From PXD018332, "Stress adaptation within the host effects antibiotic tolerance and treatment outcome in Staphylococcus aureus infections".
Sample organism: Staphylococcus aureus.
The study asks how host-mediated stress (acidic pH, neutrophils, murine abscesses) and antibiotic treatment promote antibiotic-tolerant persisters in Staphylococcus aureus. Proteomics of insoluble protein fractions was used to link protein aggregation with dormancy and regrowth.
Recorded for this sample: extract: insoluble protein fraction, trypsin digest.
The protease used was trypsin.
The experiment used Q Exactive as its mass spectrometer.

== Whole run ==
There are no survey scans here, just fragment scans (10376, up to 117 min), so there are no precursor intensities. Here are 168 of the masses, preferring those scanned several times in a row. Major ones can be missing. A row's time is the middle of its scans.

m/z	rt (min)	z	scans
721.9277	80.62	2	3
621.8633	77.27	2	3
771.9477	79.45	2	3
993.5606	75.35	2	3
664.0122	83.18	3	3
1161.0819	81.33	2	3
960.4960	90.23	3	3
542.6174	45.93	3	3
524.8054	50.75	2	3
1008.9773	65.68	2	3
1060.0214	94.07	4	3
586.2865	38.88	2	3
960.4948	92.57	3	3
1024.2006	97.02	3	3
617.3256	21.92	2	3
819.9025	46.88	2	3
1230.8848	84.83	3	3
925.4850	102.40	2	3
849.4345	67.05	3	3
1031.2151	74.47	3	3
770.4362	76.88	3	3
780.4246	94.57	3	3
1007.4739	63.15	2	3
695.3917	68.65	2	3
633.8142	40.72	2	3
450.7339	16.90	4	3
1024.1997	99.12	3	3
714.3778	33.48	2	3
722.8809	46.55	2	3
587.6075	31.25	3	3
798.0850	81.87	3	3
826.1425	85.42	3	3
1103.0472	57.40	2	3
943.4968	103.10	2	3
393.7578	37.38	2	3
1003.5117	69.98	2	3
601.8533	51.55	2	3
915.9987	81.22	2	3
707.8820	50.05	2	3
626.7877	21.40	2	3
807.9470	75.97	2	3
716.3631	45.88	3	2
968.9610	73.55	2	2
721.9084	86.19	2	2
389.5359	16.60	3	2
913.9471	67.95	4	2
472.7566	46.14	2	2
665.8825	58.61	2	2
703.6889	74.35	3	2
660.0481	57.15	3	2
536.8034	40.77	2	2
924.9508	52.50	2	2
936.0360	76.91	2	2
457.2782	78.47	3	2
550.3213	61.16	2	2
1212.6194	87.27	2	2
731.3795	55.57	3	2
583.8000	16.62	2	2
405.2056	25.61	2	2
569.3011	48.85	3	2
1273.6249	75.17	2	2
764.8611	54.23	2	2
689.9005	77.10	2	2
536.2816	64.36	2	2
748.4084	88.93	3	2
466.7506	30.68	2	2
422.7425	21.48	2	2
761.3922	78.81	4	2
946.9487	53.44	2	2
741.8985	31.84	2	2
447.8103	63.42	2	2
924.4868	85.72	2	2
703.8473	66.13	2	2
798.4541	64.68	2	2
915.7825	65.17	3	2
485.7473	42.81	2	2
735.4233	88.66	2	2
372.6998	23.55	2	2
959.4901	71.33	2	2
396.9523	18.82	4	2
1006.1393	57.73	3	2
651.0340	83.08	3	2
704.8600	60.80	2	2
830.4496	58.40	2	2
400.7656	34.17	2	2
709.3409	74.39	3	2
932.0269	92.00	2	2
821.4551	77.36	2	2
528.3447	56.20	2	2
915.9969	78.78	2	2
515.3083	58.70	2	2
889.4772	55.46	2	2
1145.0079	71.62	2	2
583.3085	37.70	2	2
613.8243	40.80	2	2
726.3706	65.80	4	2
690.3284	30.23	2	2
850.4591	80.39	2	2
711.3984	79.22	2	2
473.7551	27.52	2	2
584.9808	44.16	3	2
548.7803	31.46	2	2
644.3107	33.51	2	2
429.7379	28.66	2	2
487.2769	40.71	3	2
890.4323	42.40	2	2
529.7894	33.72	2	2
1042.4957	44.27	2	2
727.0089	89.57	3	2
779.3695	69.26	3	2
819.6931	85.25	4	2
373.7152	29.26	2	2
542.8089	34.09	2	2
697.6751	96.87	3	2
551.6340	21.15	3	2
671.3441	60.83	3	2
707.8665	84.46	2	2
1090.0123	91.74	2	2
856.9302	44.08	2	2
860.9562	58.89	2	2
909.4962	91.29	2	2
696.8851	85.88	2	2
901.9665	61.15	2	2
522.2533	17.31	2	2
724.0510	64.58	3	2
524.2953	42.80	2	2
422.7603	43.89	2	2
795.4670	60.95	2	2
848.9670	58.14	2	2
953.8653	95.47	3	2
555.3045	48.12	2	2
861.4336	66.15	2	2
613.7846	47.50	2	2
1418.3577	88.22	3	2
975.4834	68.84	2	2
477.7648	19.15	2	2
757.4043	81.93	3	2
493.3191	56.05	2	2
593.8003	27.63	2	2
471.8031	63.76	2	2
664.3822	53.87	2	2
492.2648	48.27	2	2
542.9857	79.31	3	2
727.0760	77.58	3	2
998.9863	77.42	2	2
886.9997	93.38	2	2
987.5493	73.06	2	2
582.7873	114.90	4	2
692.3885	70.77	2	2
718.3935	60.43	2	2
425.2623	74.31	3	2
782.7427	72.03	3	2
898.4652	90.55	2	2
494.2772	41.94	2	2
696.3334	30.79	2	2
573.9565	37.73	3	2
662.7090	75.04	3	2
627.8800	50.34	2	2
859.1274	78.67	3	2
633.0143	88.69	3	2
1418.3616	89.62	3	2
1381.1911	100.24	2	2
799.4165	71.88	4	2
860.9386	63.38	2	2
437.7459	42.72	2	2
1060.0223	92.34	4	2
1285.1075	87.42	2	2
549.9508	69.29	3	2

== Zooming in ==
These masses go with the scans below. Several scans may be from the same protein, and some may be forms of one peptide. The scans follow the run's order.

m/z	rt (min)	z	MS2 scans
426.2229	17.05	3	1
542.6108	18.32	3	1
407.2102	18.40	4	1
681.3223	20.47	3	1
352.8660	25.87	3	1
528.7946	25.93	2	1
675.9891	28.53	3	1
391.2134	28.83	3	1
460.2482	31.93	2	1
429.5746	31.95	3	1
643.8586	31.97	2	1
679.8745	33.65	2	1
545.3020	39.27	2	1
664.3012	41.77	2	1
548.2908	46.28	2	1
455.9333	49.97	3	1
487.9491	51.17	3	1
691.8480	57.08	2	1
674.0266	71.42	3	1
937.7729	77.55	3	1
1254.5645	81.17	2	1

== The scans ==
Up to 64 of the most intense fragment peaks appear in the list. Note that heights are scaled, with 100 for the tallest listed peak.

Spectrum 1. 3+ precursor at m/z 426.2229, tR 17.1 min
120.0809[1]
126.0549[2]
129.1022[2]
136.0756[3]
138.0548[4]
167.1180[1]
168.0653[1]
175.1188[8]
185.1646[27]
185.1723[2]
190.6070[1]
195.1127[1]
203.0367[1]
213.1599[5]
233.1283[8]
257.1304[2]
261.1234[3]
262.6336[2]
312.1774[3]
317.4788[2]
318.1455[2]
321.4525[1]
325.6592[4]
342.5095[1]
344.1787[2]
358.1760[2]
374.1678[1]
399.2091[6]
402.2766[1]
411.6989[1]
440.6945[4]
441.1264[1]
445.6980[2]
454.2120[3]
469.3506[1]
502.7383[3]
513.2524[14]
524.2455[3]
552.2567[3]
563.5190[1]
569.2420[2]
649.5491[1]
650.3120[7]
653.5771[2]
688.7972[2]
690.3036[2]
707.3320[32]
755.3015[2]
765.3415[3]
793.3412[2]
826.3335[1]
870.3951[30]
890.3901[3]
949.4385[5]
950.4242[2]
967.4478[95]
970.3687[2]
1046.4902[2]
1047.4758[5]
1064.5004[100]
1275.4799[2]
Sequence: VIPPYGHNSHR
Estimated confidence: 99%
Source protein: Extracellular matrix protein-binding protein emp (emp, Q99VJ2)
Peak identities:
imm. Y: 136.0756
internal PP-CO: 167.1180
y1: 175.1188
a2: 185.1646
internal PP: 195.1127
b2: 213.1599
internal PY-CO: 233.1283
y4^2: 257.1304
internal PY: 261.1234
y2: 312.1774
internal PYG: 318.1455
y5^2: 325.6592
internal PPY: 358.1760
y3: 399.2091
y4: 513.2524
y9-NH3^2: 524.2455
internal PPYGH: 552.2567
internal PYGHN: 569.2420
y5: 650.3120
y6-NH3: 690.3036
y6: 707.3320
y7: 870.3951
y8-H2O: 949.4385
y8-NH3: 950.4242
y8: 967.4478
y9-H2O: 1046.4902
y9-NH3: 1047.4758
y9: 1064.5004

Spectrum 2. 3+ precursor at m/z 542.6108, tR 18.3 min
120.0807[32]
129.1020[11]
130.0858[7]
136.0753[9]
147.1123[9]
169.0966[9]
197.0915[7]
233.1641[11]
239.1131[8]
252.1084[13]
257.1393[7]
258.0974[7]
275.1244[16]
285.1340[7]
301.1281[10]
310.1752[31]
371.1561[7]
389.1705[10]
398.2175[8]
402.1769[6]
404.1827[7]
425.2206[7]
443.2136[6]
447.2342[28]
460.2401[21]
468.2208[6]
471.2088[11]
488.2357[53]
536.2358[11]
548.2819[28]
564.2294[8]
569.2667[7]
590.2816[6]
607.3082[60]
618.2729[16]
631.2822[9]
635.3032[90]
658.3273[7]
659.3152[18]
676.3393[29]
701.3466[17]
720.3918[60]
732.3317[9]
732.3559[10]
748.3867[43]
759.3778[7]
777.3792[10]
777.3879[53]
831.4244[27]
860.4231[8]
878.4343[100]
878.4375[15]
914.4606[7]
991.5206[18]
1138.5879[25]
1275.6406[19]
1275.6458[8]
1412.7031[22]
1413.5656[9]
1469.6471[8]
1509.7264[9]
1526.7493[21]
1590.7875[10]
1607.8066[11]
Sequence: VNHHFITTQTHYK
Estimated confidence: 99%
Source protein: Extracellular matrix protein-binding protein emp (emp, Q99VJ2)
Peak identities:
imm. F: 120.0807
y1-H2O: 129.1020
y1-NH3: 130.0858
imm. Y: 136.0753
y1: 147.1123
b2-NH3: 197.0915
internal TH: 239.1131
internal NH: 252.1084
internal HF-CO: 257.1393
internal HH: 275.1244
internal HF: 285.1340
internal HY: 301.1281
y2: 310.1752
internal NHH: 389.1705
internal HFI: 398.2175
internal THY: 402.1769
b7^2: 425.2206
y3: 447.2342
a4: 460.2401
internal TQTH: 468.2208
b4-NH3: 471.2088
b4: 488.2357
internal NHHF: 536.2358
y4: 548.2819
a5: 607.3082
b5-NH3: 618.2729
b5: 635.3032
y5-H2O: 658.3273
y5-NH3: 659.3152
y5: 676.3393
a6: 720.3918
b6: 748.3867
y6-H2O: 759.3778
y6: 777.3879
b7-H2O: 831.4244
y7-H2O: 860.4231
y7: 878.4375
y8: 991.5206
y9: 1138.5879
y10: 1275.6458
y11: 1412.7031
y12-NH3: 1509.7264
y12: 1526.7493

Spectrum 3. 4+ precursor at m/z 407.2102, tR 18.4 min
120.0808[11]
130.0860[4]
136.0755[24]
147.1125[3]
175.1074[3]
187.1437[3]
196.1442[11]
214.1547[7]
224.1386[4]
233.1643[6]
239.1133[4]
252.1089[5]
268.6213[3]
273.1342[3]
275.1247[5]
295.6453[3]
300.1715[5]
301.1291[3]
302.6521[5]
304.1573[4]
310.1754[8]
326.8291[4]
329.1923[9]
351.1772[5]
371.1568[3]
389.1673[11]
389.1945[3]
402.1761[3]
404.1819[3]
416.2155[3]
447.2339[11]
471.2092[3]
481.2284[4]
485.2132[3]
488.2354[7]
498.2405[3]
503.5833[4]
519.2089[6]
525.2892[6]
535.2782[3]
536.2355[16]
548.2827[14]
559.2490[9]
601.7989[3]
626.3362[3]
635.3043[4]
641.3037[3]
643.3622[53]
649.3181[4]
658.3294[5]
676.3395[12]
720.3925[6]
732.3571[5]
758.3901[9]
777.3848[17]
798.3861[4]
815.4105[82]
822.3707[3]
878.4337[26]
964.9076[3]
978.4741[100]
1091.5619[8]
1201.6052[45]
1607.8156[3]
Same neutral mass as scan 2, in a different charge state and at about the same time. Recurring here: that scan's b5, y1, y2, y3, y4, y5, y6 and y7.
Sequence: VNHHFITTQTHYK
Estimated confidence: 99%
Source protein: Extracellular matrix protein-binding protein emp (emp, Q99VJ2)
Peak identities:
imm. F: 120.0808
y1-NH3: 130.0860
imm. Y: 136.0755
y1: 147.1125
y2: 310.1754
b3: 351.1772
internal NHH: 389.1673
y6^2: 389.1945
internal THY: 402.1761
b7-H2O^2: 416.2155
y3: 447.2339
b4-NH3: 471.2092
b4: 488.2354
internal HHFI: 535.2782
internal NHHF: 536.2355
y4: 548.2827
b5: 635.3043
y5-H2O: 658.3294
y5: 676.3395
y6: 777.3848
y7: 878.4337

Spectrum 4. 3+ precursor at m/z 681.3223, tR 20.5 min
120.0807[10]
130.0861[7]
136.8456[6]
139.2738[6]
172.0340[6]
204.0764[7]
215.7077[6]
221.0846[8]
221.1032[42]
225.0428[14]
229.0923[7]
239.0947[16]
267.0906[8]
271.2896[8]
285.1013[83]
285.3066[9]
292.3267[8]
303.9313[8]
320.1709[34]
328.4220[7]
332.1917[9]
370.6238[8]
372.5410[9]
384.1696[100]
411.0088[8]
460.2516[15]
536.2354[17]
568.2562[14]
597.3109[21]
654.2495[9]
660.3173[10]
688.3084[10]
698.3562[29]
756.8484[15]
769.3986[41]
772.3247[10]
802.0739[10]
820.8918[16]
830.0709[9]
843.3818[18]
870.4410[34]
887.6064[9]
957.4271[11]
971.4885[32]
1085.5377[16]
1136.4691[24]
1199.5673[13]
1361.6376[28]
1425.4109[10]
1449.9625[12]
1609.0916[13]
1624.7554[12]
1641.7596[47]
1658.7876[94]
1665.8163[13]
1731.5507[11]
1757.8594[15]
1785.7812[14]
Sequence: M(+15.99)HVPSFQNNTTATHQNAK
Estimated confidence: 99%
Source protein: Extracellular matrix protein-binding protein emp (emp, Q99VJ2)
Peak identities:
imm. F: 120.0807
y1-NH3: 130.0861
b2-CH4SO: 221.1032
internal NN: 229.0923
b2-H2O: 267.0906
b2: 285.1013
b3-CH4SO: 320.1709
y3: 332.1917
b3: 384.1696
y4: 460.2516
b9^2: 536.2354
b5: 568.2562
y5: 597.3109
internal PSFQNN: 688.3084
y6: 698.3562
y7: 769.3986
y15-H2O^2: 820.8918
b7: 843.3818
y8: 870.4410
b8: 957.4271
y9: 971.4885
y10: 1085.5377
y11: 1199.5673
y15-NH3: 1641.7596
y15: 1658.7876
y16: 1757.8594

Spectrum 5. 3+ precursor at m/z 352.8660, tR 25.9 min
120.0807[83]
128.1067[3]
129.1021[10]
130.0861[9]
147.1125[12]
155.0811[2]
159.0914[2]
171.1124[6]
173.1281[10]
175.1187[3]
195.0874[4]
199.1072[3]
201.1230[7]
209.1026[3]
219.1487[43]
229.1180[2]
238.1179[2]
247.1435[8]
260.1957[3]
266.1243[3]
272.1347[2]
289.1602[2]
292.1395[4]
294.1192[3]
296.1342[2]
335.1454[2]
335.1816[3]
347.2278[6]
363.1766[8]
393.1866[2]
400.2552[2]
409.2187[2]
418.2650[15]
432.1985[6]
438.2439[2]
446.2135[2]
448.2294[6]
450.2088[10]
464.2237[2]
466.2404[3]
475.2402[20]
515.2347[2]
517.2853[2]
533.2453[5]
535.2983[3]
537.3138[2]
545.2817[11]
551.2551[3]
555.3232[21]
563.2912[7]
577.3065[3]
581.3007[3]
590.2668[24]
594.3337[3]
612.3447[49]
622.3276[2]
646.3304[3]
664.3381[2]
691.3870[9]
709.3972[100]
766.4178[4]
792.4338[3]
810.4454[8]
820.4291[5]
Sequence: FVTPGHASIK
Estimated confidence: 99%
Source protein: Extracellular matrix protein-binding protein emp (emp, Q99VJ2)
Peak identities:
imm. F: 120.0807
y1-H2O: 129.1021
y1-NH3: 130.0861
y1: 147.1125
internal PG: 155.0811
internal TP-CO: 171.1124
internal GH: 195.0874
internal TP: 199.1072
y4-NH3^2: 201.1230
internal HA: 209.1026
a2: 219.1487
b2: 247.1435
y2: 260.1957
internal GHA: 266.1243
internal PGH: 292.1395
internal HAS: 296.1342
y3: 347.2278
internal PGHA: 363.1766
internal TPGH: 393.1866
y4-H2O: 400.2552
internal HASI: 409.2187
y4: 418.2650
internal PGHAS: 450.2088
y5-H2O: 537.3138
y5: 555.3232
internal PGHASI: 563.2912
y6-H2O: 594.3337
y6: 612.3447
y7-H2O: 691.3870
y7: 709.3972
y8-H2O: 792.4338
y8: 810.4454

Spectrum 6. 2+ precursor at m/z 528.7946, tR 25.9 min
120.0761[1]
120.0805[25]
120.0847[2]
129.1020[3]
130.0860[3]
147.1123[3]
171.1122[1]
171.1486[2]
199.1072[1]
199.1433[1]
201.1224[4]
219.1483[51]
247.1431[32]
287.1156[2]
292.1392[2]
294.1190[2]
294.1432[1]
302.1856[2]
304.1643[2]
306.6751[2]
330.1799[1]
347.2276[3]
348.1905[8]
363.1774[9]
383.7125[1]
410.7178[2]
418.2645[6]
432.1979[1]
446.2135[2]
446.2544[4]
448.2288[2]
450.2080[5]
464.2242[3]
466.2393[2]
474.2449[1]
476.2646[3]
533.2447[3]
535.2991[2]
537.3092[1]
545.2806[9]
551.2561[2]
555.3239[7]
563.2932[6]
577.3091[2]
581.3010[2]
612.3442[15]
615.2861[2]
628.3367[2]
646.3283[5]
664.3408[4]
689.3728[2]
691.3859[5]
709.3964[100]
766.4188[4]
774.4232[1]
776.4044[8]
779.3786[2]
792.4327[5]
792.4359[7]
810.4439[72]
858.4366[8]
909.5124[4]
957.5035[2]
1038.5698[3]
The same neutral mass as scan 5, in a different charge state and at about the same time. The peaks in common include scan 5's b2, y1, y3, y4, y5, y6, y7 and y8.
Sequence: FVTPGHASIK
Estimated confidence: 99%
Source protein: Extracellular matrix protein-binding protein emp (emp, Q99VJ2)
Peak identities:
imm. F: 120.0805
y1-H2O: 129.1020
y1-NH3: 130.0860
y1: 147.1123
internal TP-CO: 171.1122
internal TP: 199.1072
internal VT: 201.1224
a2: 219.1483
b2: 247.1431
internal PGH: 292.1392
y6^2: 306.6751
b3-H2O: 330.1799
y3: 347.2276
b3: 348.1905
internal PGHA: 363.1774
y4: 418.2645
y9-H2O^2: 446.2544
internal PGHAS: 450.2080
y5-H2O: 537.3092
y5: 555.3239
internal PGHASI: 563.2932
y6: 612.3442
y7-H2O: 691.3859
y7: 709.3964
b8-H2O: 779.3786
y8-H2O: 792.4359
y8: 810.4439
y9: 909.5124

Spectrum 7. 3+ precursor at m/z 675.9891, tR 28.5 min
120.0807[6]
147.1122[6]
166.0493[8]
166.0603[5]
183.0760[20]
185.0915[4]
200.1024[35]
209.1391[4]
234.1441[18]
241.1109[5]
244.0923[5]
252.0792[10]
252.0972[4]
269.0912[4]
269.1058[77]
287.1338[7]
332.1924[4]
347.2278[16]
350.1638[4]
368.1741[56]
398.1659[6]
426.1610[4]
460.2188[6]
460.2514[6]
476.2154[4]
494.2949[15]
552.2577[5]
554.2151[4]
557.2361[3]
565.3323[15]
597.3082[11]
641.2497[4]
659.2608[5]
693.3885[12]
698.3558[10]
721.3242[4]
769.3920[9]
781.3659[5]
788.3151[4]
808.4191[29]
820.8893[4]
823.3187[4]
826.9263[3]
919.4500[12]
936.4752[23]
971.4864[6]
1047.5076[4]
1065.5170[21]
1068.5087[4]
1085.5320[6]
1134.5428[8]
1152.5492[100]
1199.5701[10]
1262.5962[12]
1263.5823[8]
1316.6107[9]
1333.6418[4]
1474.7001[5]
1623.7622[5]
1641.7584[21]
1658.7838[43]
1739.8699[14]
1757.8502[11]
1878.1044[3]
Against scan 4, this peptide measures about 16.00 Da lighter. The peaks in common include that scan's y5, y6, y7, y9, y10, y11, y15 and y16. Moved by the same mass: scan 4's b2 to 269.1058, b3 to 368.1741, b5 to 552.2577.
Sequence: MHVPSFQNNTTATHQNAK
Estimated confidence: 99%
Source protein: Extracellular matrix protein-binding protein emp (emp, Q99VJ2)
Peak identities:
imm. F: 120.0807
y1: 147.1122
internal PS: 185.0915
a2: 241.1109
b2: 269.1058
y3: 332.1924
b6^2: 350.1638
b3: 368.1741
internal PSFQ: 460.2188
y4: 460.2514
b5: 552.2577
y5: 597.3082
y6: 698.3558
y7: 769.3920
y14^2: 781.3659
y15-H2O^2: 820.8893
y9: 971.4864
y10-NH3: 1068.5087
y10: 1085.5320
y11: 1199.5701
y13: 1474.7001
y15-NH3: 1641.7584
y15: 1658.7838
y16: 1757.8502

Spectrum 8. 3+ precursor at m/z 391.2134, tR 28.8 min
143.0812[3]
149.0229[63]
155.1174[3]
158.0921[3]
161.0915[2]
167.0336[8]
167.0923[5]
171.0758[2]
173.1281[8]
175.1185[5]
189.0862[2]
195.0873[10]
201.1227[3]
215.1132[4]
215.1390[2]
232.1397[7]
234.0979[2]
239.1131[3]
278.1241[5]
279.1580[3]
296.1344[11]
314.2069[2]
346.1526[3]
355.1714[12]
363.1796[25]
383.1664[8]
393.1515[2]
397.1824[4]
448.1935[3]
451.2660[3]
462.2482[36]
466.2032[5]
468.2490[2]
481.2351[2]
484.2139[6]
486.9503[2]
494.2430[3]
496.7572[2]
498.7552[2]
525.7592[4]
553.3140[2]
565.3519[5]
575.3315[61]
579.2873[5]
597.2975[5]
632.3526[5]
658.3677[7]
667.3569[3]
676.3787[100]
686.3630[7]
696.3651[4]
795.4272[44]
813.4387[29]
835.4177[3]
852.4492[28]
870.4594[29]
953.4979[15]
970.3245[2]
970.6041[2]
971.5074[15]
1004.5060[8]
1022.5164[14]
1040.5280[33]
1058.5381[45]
Sequence: LSTGHTLVMGR
Estimated confidence: 99%
Source protein: Dihydrofolate reductase (folA, P0A017)
Peak identities:
y1-NH3: 158.0921
internal ST-CO: 161.0915
internal GH-CO: 167.0923
internal ST-H2O: 171.0758
a2: 173.1281
y1: 175.1185
internal ST: 189.0862
internal GH: 195.0873
b2: 201.1227
y2-NH3: 215.1132
internal TL: 215.1390
y2: 232.1397
internal HT: 239.1131
internal TGH-H2O: 278.1241
internal TGH: 296.1344
internal TLV: 314.2069
y3-NH3: 346.1526
y3: 363.1796
internal STGH: 383.1664
internal TGHT: 397.1824
internal HTLV: 451.2660
y4: 462.2482
y5: 575.3315
b6-H2O: 579.2873
b6: 597.2975
y6-H2O: 658.3677
y6: 676.3787
y7-H2O: 795.4272
y7: 813.4387
y8-H2O: 852.4492
y8: 870.4594
y9-H2O: 953.4979
y9: 971.5074
y10-H2O: 1040.5280
y10: 1058.5381

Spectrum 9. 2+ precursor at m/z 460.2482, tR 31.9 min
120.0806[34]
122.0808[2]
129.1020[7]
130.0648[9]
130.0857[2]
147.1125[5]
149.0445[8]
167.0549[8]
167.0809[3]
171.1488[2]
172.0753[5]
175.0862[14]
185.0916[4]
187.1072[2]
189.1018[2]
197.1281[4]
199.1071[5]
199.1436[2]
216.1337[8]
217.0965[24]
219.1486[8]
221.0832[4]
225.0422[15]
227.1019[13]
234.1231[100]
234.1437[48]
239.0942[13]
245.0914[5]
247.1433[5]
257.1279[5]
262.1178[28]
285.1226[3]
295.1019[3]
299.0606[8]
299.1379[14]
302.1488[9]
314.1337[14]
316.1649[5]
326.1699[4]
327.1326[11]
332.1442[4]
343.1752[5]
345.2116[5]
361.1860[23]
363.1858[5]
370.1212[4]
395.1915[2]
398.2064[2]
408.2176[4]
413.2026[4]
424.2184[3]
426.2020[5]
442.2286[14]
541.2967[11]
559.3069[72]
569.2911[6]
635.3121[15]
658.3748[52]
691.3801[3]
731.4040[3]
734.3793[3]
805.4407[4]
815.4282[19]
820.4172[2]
Sequence: NFVVPESK
Estimated confidence: 99%
Source protein: a variant or close relative of Extracellular matrix protein-binding protein emp (emp, Q99VJ2)
Peak identities:
imm. F: 120.0806
y1-H2O: 129.1020
y1-NH3: 130.0857
y1: 147.1125
internal VV-CO: 171.1488
internal VP: 197.1281
internal PE-CO: 199.1071
internal VV: 199.1436
y2-H2O: 216.1337
internal FV-CO: 219.1486
internal PE: 227.1019
a2: 234.1231
y2: 234.1437
b2-NH3: 245.0914
internal FV: 247.1433
b2: 262.1178
internal PES: 314.1337
internal VPE: 326.1699
b3-H2O: 343.1752
b3: 361.1860
y3: 363.1858
internal VPES: 413.2026
y4-H2O: 442.2286
y5-H2O: 541.2967
y5: 559.3069
y6: 658.3748
y7: 805.4407

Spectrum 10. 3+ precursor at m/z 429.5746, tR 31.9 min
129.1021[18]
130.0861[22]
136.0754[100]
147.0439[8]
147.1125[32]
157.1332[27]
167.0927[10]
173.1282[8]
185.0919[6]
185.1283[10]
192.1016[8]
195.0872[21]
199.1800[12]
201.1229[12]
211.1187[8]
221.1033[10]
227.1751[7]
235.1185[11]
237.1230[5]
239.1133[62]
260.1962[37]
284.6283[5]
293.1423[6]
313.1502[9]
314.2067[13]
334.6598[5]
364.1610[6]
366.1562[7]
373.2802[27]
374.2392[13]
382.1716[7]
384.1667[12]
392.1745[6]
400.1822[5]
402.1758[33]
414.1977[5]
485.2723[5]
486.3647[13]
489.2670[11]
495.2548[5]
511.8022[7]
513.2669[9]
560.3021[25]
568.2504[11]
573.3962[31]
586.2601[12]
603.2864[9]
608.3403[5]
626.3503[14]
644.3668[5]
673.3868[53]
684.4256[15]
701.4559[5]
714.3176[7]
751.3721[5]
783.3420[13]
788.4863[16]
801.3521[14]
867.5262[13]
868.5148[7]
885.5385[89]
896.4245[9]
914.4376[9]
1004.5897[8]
Sequence: YTHPSQSLIIK
Estimated confidence: 99%
Source protein: Extracellular matrix protein-binding protein emp (emp, Q99VJ2)
Peak identities:
y1-H2O: 129.1021
y1-NH3: 130.0861
imm. Y: 136.0754
y1: 147.1125
internal SL-CO: 173.1282
internal PS: 185.0919
internal LI-CO: 199.1800
internal SL: 201.1229
internal TH-CO: 211.1187
internal TH-H2O: 221.1033
internal LI: 227.1751
internal HP: 235.1185
a2: 237.1230
internal TH: 239.1133
y2: 260.1962
b5-H2O^2: 284.6283
internal PSQ: 313.1502
internal SLI: 314.2067
y3: 373.2802
b3-H2O: 384.1667
b7-H2O^2: 392.1745
internal PSQS: 400.1822
b3: 402.1758
y4: 486.3647
y9^2: 511.8022
internal PSQSL: 513.2669
b5-H2O: 568.2504
y5: 573.3962
b5: 586.2601
internal PSQSLI: 626.3503
y6-NH3: 684.4256
y6: 701.4559
b6: 714.3176
b7-H2O: 783.3420
y7: 788.4863
b7: 801.3521
y8-H2O: 867.5262
y8-NH3: 868.5148
y8: 885.5385
b8-H2O: 896.4245
b8: 914.4376
y9-H2O: 1004.5897
Likely co-fragmented peptide: AIIADGGIK (2+), giving b2 185.1283, y4 374.2392, y5 489.2670, y6 560.3021, y7 673.3868

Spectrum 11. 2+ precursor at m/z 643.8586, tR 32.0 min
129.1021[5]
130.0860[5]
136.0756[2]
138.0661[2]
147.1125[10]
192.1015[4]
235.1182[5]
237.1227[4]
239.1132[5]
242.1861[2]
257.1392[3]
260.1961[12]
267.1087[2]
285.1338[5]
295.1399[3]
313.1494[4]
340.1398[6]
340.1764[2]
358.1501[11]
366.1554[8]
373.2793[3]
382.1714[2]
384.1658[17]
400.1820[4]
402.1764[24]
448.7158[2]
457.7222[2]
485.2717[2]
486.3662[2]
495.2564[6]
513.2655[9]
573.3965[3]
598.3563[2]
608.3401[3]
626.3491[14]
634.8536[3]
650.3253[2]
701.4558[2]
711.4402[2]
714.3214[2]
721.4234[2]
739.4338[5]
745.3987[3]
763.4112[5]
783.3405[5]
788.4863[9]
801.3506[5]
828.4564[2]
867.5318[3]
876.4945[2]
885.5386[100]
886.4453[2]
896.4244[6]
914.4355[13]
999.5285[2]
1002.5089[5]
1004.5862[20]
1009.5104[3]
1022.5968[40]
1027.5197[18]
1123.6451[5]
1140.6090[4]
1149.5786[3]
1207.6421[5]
Same neutral mass as scan 10, at another charge and at about the same time. Recurring here: that scan's y1, y2, y3, y4, y5, y6, y7 and y8.
Sequence: YTHPSQSLIIK
Estimated confidence: 99%
Source protein: Extracellular matrix protein-binding protein emp (emp, Q99VJ2)
Peak identities:
y1-H2O: 129.1021
y1-NH3: 130.0860
imm. Y: 136.0756
y1: 147.1125
internal HP: 235.1182
a2: 237.1227
internal TH: 239.1132
y2-H2O: 242.1861
y2: 260.1961
internal PSQ-H2O: 295.1399
internal PSQ: 313.1494
y3: 373.2793
b3-H2O: 384.1658
internal PSQS: 400.1820
b3: 402.1764
b8-H2O^2: 448.7158
b8^2: 457.7222
y4: 486.3662
internal PSQSL: 513.2655
y5: 573.3965
internal PSQSLI: 626.3491
parent-H2O^2: 634.8536
y6: 701.4558
b6: 714.3214
b7-H2O: 783.3405
y7: 788.4863
b7: 801.3506
y8-H2O: 867.5318
y8: 885.5386
a8: 886.4453
b8-H2O: 896.4244
b8: 914.4355
a9: 999.5285
y9-H2O: 1004.5862
b9-H2O: 1009.5104
y9: 1022.5968
b9: 1027.5197
y10: 1123.6451
b10: 1140.6090

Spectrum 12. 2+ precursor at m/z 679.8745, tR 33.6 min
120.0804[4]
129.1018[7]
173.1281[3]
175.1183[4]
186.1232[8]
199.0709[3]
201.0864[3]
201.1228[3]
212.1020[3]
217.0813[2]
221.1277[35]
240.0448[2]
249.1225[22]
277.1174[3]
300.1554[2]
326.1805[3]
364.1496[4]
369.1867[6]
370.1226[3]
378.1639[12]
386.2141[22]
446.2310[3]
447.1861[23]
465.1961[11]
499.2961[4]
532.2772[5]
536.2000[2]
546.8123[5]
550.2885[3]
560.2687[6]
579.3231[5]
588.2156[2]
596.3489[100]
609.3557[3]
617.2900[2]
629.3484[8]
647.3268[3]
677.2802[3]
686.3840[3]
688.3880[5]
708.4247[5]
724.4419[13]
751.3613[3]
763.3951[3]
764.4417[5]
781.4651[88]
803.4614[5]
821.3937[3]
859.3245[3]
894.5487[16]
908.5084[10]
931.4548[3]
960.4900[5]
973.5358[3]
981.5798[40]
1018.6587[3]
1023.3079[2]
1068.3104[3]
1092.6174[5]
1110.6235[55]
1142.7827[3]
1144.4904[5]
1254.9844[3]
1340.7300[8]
Sequence: TFESIGKPLPNR
Estimated confidence: 99%
Source protein: Dihydrofolate reductase (folA, P0A017)
Peak identities:
imm. F: 120.0804
internal SI-CO: 173.1281
y1: 175.1183
internal GK: 186.1232
internal ES-H2O: 199.0709
internal SI: 201.1228
internal PN: 212.1020
internal ES: 217.0813
a2: 221.1277
b2: 249.1225
internal FE: 277.1174
internal FES: 364.1496
y3-NH3: 369.1867
b3: 378.1639
y3: 386.2141
b4-H2O: 447.1861
b4: 465.1961
y4: 499.2961
y10-H2O^2: 546.8123
b5-H2O: 560.2687
y5-NH3: 579.3231
y5: 596.3489
b6-H2O: 617.2900
y11^2: 629.3484
y6: 724.4419
b7: 763.3951
y7-NH3: 764.4417
y7: 781.4651
y8: 894.5487
b9: 973.5358
y9: 981.5798
y10-H2O: 1092.6174
y10: 1110.6235

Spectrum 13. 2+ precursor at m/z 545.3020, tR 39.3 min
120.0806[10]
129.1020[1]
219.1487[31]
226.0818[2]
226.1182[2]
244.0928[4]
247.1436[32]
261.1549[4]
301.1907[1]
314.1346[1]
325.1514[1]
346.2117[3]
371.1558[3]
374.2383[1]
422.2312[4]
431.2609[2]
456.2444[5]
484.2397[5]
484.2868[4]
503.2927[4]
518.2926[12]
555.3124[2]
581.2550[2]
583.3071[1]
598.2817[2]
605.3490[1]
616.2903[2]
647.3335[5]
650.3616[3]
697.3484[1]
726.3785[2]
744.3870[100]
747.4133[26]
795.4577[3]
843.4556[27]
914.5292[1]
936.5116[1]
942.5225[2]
Sequence: FVVPESGINK
Estimated confidence: 99%
Source protein: Extracellular matrix protein-binding protein emp (emp, Q99VJ2)
Peak identities:
imm. F: 120.0806
y1-H2O: 129.1020
a2: 219.1487
b2: 247.1436
y2: 261.1549
internal PES: 314.1346
b3: 346.2117
internal PESG: 371.1558
y3: 374.2383
y8^2: 422.2312
y4: 431.2609
internal PESGI: 484.2397
y5: 518.2926
internal PESGIN: 598.2817
y6: 647.3335
y7-H2O: 726.3785
y7: 744.3870
y8: 843.4556
y9: 942.5225

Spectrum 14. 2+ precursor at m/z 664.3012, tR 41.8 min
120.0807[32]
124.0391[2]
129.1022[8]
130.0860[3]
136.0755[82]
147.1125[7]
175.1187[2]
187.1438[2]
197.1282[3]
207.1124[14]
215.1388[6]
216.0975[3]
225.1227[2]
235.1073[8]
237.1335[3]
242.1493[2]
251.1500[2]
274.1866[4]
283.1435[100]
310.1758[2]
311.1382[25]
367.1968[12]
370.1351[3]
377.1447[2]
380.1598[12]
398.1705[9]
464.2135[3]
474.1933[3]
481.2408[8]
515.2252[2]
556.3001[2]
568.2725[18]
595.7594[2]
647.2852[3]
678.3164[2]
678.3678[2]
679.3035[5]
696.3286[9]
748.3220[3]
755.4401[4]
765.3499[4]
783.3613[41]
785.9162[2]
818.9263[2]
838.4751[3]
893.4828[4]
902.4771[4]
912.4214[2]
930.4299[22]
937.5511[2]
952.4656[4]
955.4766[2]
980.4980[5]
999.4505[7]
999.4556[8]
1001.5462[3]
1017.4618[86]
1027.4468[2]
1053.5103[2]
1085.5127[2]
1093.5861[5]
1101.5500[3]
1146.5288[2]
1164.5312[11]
Sequence: YFSFSQSNGYK
Estimated confidence: 99%
Source protein: Extracellular matrix protein-binding protein emp (emp, Q99VJ2)
Peak identities:
imm. F: 120.0807
y1-H2O: 129.1022
y1-NH3: 130.0860
imm. Y: 136.0755
y1: 147.1125
internal FS-CO: 207.1124
internal SQ: 216.0975
internal FS: 235.1073
a2: 283.1435
y2: 310.1758
b2: 311.1382
y3: 367.1968
b3-H2O: 380.1598
b3: 398.1705
y4-NH3: 464.2135
y4: 481.2408
y5: 568.2725
y6-H2O: 678.3164
y6-NH3: 679.3035
y6: 696.3286
y7-H2O: 765.3499
y7: 783.3613
y8-H2O: 912.4214
y8: 930.4299
y9-H2O: 999.4505
y9: 1017.4618
y10-H2O: 1146.5288
y10: 1164.5312

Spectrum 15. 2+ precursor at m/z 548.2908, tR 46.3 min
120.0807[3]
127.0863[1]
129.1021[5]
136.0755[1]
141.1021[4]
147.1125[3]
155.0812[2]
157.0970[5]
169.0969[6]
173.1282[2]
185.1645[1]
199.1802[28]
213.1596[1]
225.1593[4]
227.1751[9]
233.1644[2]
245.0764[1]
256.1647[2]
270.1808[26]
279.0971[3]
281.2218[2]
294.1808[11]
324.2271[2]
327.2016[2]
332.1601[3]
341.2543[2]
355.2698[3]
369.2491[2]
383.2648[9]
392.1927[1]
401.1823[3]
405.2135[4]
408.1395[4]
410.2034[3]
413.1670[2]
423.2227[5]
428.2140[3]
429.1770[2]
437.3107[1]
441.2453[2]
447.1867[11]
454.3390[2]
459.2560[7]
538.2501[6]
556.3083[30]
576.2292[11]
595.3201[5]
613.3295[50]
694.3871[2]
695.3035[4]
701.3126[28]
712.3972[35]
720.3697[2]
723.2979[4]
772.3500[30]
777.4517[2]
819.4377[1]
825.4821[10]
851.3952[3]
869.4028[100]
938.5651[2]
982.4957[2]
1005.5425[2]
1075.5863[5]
Sequence: IIPAYDEFK
Estimated confidence: 99%
Source protein: Extracellular matrix protein-binding protein emp (emp, Q99VJ2)
Peak identities:
imm. F: 120.0807
y1-H2O: 129.1021
imm. Y: 136.0755
internal PA-CO: 141.1021
y1: 147.1125
internal PA: 169.0969
a2: 199.1802
b2: 227.1751
internal DE: 245.0764
internal YD: 279.0971
y2: 294.1808
b3: 324.2271
internal PAY: 332.1601
y3-H2O: 405.2135
internal YDE: 408.1395
y3: 423.2227
internal PAYD: 447.1867
y4: 538.2501
internal PAYDE: 576.2292
y5: 701.3126
internal PAYDEF: 723.2979
y6: 772.3500
y7-H2O: 851.3952
y7: 869.4028
y8: 982.4957
Likely co-fragmented peptide: GVLLVGPPGTGK (2+), giving b2 157.0970, b3 270.1808, b4 383.2648, y5 459.2560, y6 556.3083, y7 613.3295, y8 712.3972, y9 825.4821, y10 938.5651

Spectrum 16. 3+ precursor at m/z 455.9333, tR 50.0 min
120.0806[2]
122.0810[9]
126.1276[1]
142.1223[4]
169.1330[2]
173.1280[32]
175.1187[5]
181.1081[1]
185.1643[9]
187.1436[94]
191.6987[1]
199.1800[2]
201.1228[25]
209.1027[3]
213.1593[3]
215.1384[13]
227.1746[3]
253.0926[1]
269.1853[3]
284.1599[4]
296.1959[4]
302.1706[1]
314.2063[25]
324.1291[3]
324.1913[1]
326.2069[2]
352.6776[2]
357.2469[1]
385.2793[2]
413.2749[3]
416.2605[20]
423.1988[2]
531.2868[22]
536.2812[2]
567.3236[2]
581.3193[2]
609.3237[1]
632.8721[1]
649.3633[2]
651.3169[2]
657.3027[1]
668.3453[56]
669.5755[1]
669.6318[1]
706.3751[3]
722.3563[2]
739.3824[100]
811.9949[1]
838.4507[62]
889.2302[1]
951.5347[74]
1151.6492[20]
Sequence: TLSILVAHDLQR
Estimated confidence: 99%
Source protein: Dihydrofolate reductase (folA, P0A017)
Peak identities:
internal LS-CO: 173.1280
y1: 175.1187
internal AH-CO: 181.1081
internal LV-CO: 185.1643
a2: 187.1436
internal IL-CO: 199.1800
internal LS: 201.1228
internal AH: 209.1027
internal LV: 213.1593
b2: 215.1384
internal IL: 227.1746
internal HD: 253.0926
b3-H2O: 284.1599
internal LSI-H2O: 296.1959
b3: 302.1706
internal LSI: 314.2063
internal AHD: 324.1291
internal SILV: 413.2749
y3: 416.2605
internal VAHD: 423.1988
y4: 531.2868
y10-H2O^2: 567.3236
y11^2: 632.8721
y5-NH3: 651.3169
y5: 668.3453
y6-NH3: 722.3563
y6: 739.3824
y7: 838.4507
y8: 951.5347
y10: 1151.6492

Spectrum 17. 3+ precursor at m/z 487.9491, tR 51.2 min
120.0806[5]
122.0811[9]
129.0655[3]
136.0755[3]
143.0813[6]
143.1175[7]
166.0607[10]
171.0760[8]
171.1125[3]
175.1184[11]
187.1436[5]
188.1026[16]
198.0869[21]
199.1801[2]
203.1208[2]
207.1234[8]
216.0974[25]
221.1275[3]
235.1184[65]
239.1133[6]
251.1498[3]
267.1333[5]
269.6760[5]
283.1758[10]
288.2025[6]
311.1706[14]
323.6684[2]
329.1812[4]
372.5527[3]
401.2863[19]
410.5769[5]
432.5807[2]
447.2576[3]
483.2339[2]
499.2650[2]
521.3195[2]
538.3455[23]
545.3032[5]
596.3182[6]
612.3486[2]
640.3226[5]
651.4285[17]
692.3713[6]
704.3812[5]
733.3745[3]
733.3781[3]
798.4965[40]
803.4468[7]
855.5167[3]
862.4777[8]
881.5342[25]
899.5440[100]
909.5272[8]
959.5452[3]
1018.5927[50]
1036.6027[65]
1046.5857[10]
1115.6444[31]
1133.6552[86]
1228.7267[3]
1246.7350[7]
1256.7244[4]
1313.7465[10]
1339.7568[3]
Sequence: NTIPHTFLHLIR
Estimated confidence: 99%
Source protein: Dihydrofolate reductase (folA, P0A017)
Peak identities:
imm. F: 120.0806
y1: 175.1184
a2: 188.1026
b2-H2O: 198.0869
internal PH-CO: 207.1234
b2: 216.0974
internal PH: 235.1184
internal HT: 239.1133
internal LH: 251.1498
y4^2: 269.6760
y2: 288.2025
b3-H2O: 311.1706
b6-H2O^2: 323.6684
b3: 329.1812
y3: 401.2863
internal PHTF: 483.2339
internal HTFL: 499.2650
y4-NH3: 521.3195
y4: 538.3455
internal PHTFL: 596.3182
y5: 651.4285
internal PHTFLH: 733.3781
y6: 798.4965
y7-H2O: 881.5342
y7: 899.5440
y8-H2O: 1018.5927
y8: 1036.6027
y9-H2O: 1115.6444
y9: 1133.6552
y10-H2O: 1228.7267
y10: 1246.7350

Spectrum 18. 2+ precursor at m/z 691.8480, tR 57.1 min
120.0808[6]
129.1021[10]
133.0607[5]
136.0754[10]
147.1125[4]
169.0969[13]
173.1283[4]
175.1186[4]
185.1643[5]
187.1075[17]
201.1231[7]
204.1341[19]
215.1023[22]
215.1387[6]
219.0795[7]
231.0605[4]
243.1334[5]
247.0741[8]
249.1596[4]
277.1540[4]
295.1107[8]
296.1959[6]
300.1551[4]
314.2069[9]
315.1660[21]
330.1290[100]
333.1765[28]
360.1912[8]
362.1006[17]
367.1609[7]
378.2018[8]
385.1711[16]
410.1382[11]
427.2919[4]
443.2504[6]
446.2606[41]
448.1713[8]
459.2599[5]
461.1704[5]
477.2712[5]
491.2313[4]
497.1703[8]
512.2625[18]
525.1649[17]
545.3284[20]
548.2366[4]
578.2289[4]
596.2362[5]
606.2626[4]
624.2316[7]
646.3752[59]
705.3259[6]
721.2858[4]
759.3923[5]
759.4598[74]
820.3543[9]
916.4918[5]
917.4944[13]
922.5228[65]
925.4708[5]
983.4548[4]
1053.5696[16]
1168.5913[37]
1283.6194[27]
Sequence: VDDMYITVIEGK
Estimated confidence: 99%
Source protein: Dihydrofolate reductase (folA, P0A017)
Peak identities:
y1-H2O: 129.1021
imm. Y: 136.0754
y1: 147.1125
internal TV-CO: 173.1283
a2: 187.1075
internal TV: 201.1231
y2: 204.1341
b2: 215.1023
internal IT: 215.1387
internal DM-CO: 219.0795
internal DD: 231.0605
internal IE: 243.1334
internal DM: 247.0741
internal YI-CO: 249.1596
internal YI: 277.1540
internal MY: 295.1107
internal ITV-H2O: 296.1959
internal IEG: 300.1551
internal ITV: 314.2069
y3-H2O: 315.1660
b3: 330.1290
y3: 333.1765
internal YIT-H2O: 360.1912
internal DDM: 362.1006
internal YIT: 378.2018
internal DMY: 410.1382
internal ITVI: 427.2919
internal TVIE: 443.2504
y4: 446.2606
b4: 461.1704
internal YITV: 477.2712
internal DDMY: 525.1649
y5: 545.3284
a5: 596.2362
b5: 624.2316
y6: 646.3752
y7: 759.4598
b7-H2O: 820.3543
y8: 922.5228
y9: 1053.5696
y10: 1168.5913
y11: 1283.6194

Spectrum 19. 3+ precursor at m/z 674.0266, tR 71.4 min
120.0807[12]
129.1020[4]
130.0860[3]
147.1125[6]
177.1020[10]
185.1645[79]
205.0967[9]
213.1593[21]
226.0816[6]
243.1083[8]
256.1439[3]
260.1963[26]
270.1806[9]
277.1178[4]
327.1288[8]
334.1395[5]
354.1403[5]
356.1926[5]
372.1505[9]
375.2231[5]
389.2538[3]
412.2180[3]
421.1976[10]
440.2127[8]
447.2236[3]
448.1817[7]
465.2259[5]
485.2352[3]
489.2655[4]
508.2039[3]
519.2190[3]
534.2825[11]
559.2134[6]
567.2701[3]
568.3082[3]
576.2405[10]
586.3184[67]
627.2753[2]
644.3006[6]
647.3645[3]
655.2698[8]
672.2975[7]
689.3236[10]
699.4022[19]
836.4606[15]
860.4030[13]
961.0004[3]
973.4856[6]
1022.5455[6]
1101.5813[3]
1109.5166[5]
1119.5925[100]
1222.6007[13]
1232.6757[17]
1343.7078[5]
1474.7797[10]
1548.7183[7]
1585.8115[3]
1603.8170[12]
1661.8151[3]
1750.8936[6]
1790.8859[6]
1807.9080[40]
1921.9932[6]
Sequence: VIGFENQLPWHLPNDLK
Estimated confidence: 99%
Source protein: Dihydrofolate reductase (folA, P0A017)
Peak identities:
imm. F: 120.0807
y1-H2O: 129.1020
y1-NH3: 130.0860
y1: 147.1125
internal GF-CO: 177.1020
a2: 185.1645
internal GF: 205.0967
b2: 213.1593
internal NQ: 243.1083
y2: 260.1963
b3: 270.1806
internal FE: 277.1178
internal PND: 327.1288
internal GFE: 334.1395
internal ENQ-H2O: 354.1403
internal NQL: 356.1926
internal ENQ: 372.1505
y3: 375.2231
internal PWH: 421.1976
internal LPND: 440.2127
internal IGFE: 447.2236
internal GFEN: 448.1817
internal ENQL: 485.2352
y4: 489.2655
internal FENQ: 519.2190
internal LPWH: 534.2825
y5-H2O: 568.3082
y5: 586.3184
y6: 699.4022
y7: 836.4606
y16^2: 961.0004
y8: 1022.5455
y9-H2O: 1101.5813
y9: 1119.5925
y10: 1232.6757
y11-NH3: 1343.7078
y12: 1474.7797
y13-H2O: 1585.8115
y13: 1603.8170
y14: 1750.8936
y15-NH3: 1790.8859
y15: 1807.9080

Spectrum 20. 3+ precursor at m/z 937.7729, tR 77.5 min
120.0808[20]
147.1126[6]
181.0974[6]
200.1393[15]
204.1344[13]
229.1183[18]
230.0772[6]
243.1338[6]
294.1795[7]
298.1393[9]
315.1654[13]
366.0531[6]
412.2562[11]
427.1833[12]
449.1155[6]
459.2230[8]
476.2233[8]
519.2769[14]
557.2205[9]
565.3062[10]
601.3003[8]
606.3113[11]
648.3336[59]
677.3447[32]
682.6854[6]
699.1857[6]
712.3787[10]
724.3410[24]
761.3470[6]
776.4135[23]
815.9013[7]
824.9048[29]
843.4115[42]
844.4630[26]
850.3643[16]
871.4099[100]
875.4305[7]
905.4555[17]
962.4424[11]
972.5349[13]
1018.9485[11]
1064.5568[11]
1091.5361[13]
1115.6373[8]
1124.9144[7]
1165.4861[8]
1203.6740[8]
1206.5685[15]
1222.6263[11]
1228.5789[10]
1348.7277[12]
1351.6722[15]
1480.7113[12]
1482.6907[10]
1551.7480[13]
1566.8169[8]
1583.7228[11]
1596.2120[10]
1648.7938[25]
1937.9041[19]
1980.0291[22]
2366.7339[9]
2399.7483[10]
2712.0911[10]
Sequence: FRGDTFFPPYTFEDWEVASSVEGK
Estimated confidence: 99%
Source protein: Dihydrofolate reductase (folA, P0A017)
Peak identities:
imm. F: 120.0808
y1: 147.1126
y2: 204.1344
y3-H2O: 315.1654
internal PPYT: 459.2230
b4: 476.2233
y5: 519.2769
y6: 606.3113
y7: 677.3447
b6: 724.3410
y8: 776.4135
a7: 843.4115
b7: 871.4099
y9: 905.4555
y17-NH3^2: 962.4424
y10: 1091.5361
y11: 1206.5685
b10: 1228.5789
y14: 1583.7228

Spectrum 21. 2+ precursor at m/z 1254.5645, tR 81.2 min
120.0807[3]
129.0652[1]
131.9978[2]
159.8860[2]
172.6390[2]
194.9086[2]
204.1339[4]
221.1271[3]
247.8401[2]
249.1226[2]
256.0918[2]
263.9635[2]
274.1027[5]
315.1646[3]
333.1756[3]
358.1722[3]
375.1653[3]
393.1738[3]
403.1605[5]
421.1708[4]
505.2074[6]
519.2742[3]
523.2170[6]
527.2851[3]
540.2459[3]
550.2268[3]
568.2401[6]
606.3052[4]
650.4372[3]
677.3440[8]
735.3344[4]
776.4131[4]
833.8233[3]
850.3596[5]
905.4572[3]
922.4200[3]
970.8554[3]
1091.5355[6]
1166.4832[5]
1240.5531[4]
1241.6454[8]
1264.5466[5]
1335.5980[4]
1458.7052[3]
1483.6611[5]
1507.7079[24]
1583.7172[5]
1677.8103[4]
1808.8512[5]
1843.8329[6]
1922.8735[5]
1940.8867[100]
Compared with scan 20, this peptide measures about 303.18 Da lighter. Shared peaks include that scan's y2, y5, y6, y7, y8, y9, y10 and y14. Shifted by that mass: that scan's b7 to 568.2401 (b5 here).
Sequence: GDTFFPPYTFEDWEVASSVEGK
Estimated confidence: 99%
Source protein: Dihydrofolate reductase (folA, P0A017)
Peak identities:
imm. F: 120.0807
y2: 204.1339
internal TF-CO: 221.1271
internal TF: 249.1226
b3-H2O: 256.0918
b3: 274.1027
y3-H2O: 315.1646
y3: 333.1756
internal PPY: 358.1722
a4: 393.1738
b4-H2O: 403.1605
b4: 421.1708
y5: 519.2742
a5: 540.2459
b5-H2O: 550.2268
b5: 568.2401
y6: 606.3052
y7: 677.3440
internal PPYTFE: 735.3344
y8: 776.4131
y9: 905.4572
y16^2: 922.4200
y10: 1091.5355
y12: 1335.5980
y14: 1583.7172
y16: 1843.8329
y17-H2O: 1922.8735
y17: 1940.8867

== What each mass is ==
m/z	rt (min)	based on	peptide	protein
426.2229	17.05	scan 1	VIPPYGHNSHR	emp
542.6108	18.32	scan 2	VNHHFITTQTHYK	emp
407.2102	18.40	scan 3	VNHHFITTQTHYK	emp
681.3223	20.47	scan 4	M(+15.99)HVPSFQNNTTATHQNAK	emp
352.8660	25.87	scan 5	FVTPGHASIK	emp
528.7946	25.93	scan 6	FVTPGHASIK	emp
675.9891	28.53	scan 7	MHVPSFQNNTTATHQNAK	emp
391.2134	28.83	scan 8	LSTGHTLVMGR	folA
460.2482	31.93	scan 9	NFVVPESK	a variant or close relative of emp
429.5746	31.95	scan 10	YTHPSQSLIIK	emp
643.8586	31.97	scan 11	YTHPSQSLIIK	emp
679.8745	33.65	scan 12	TFESIGKPLPNR	folA
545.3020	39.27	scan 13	FVVPESGINK	emp
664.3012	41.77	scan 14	YFSFSQSNGYK	emp
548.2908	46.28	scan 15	IIPAYDEFK	emp
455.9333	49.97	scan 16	TLSILVAHDLQR	folA
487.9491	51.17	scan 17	NTIPHTFLHLIR	folA
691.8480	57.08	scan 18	VDDMYITVIEGK	folA
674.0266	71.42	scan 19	VIGFENQLPWHLPNDLK	folA
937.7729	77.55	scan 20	FRGDTFFPPYTFEDWEVASSVEGK	folA
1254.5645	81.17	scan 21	GDTFFPPYTFEDWEVASSVEGK	folA

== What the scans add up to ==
- Scans 1, 2, 3, 4, 5, 6, 7, 9, 10, 11, 13, 14 and 15: 9 peptides of Extracellular matrix protein-binding protein emp (emp, Q99VJ2) or of its close relatives.
- Scans 8, 12, 16, 17, 18, 19, 20 and 21: 8 peptides of Dihydrofolate reductase (folA, P0A017). These scans cover residues 2-30, 35-45, 47-58, 106-141 and 146-157 of its 159 residues.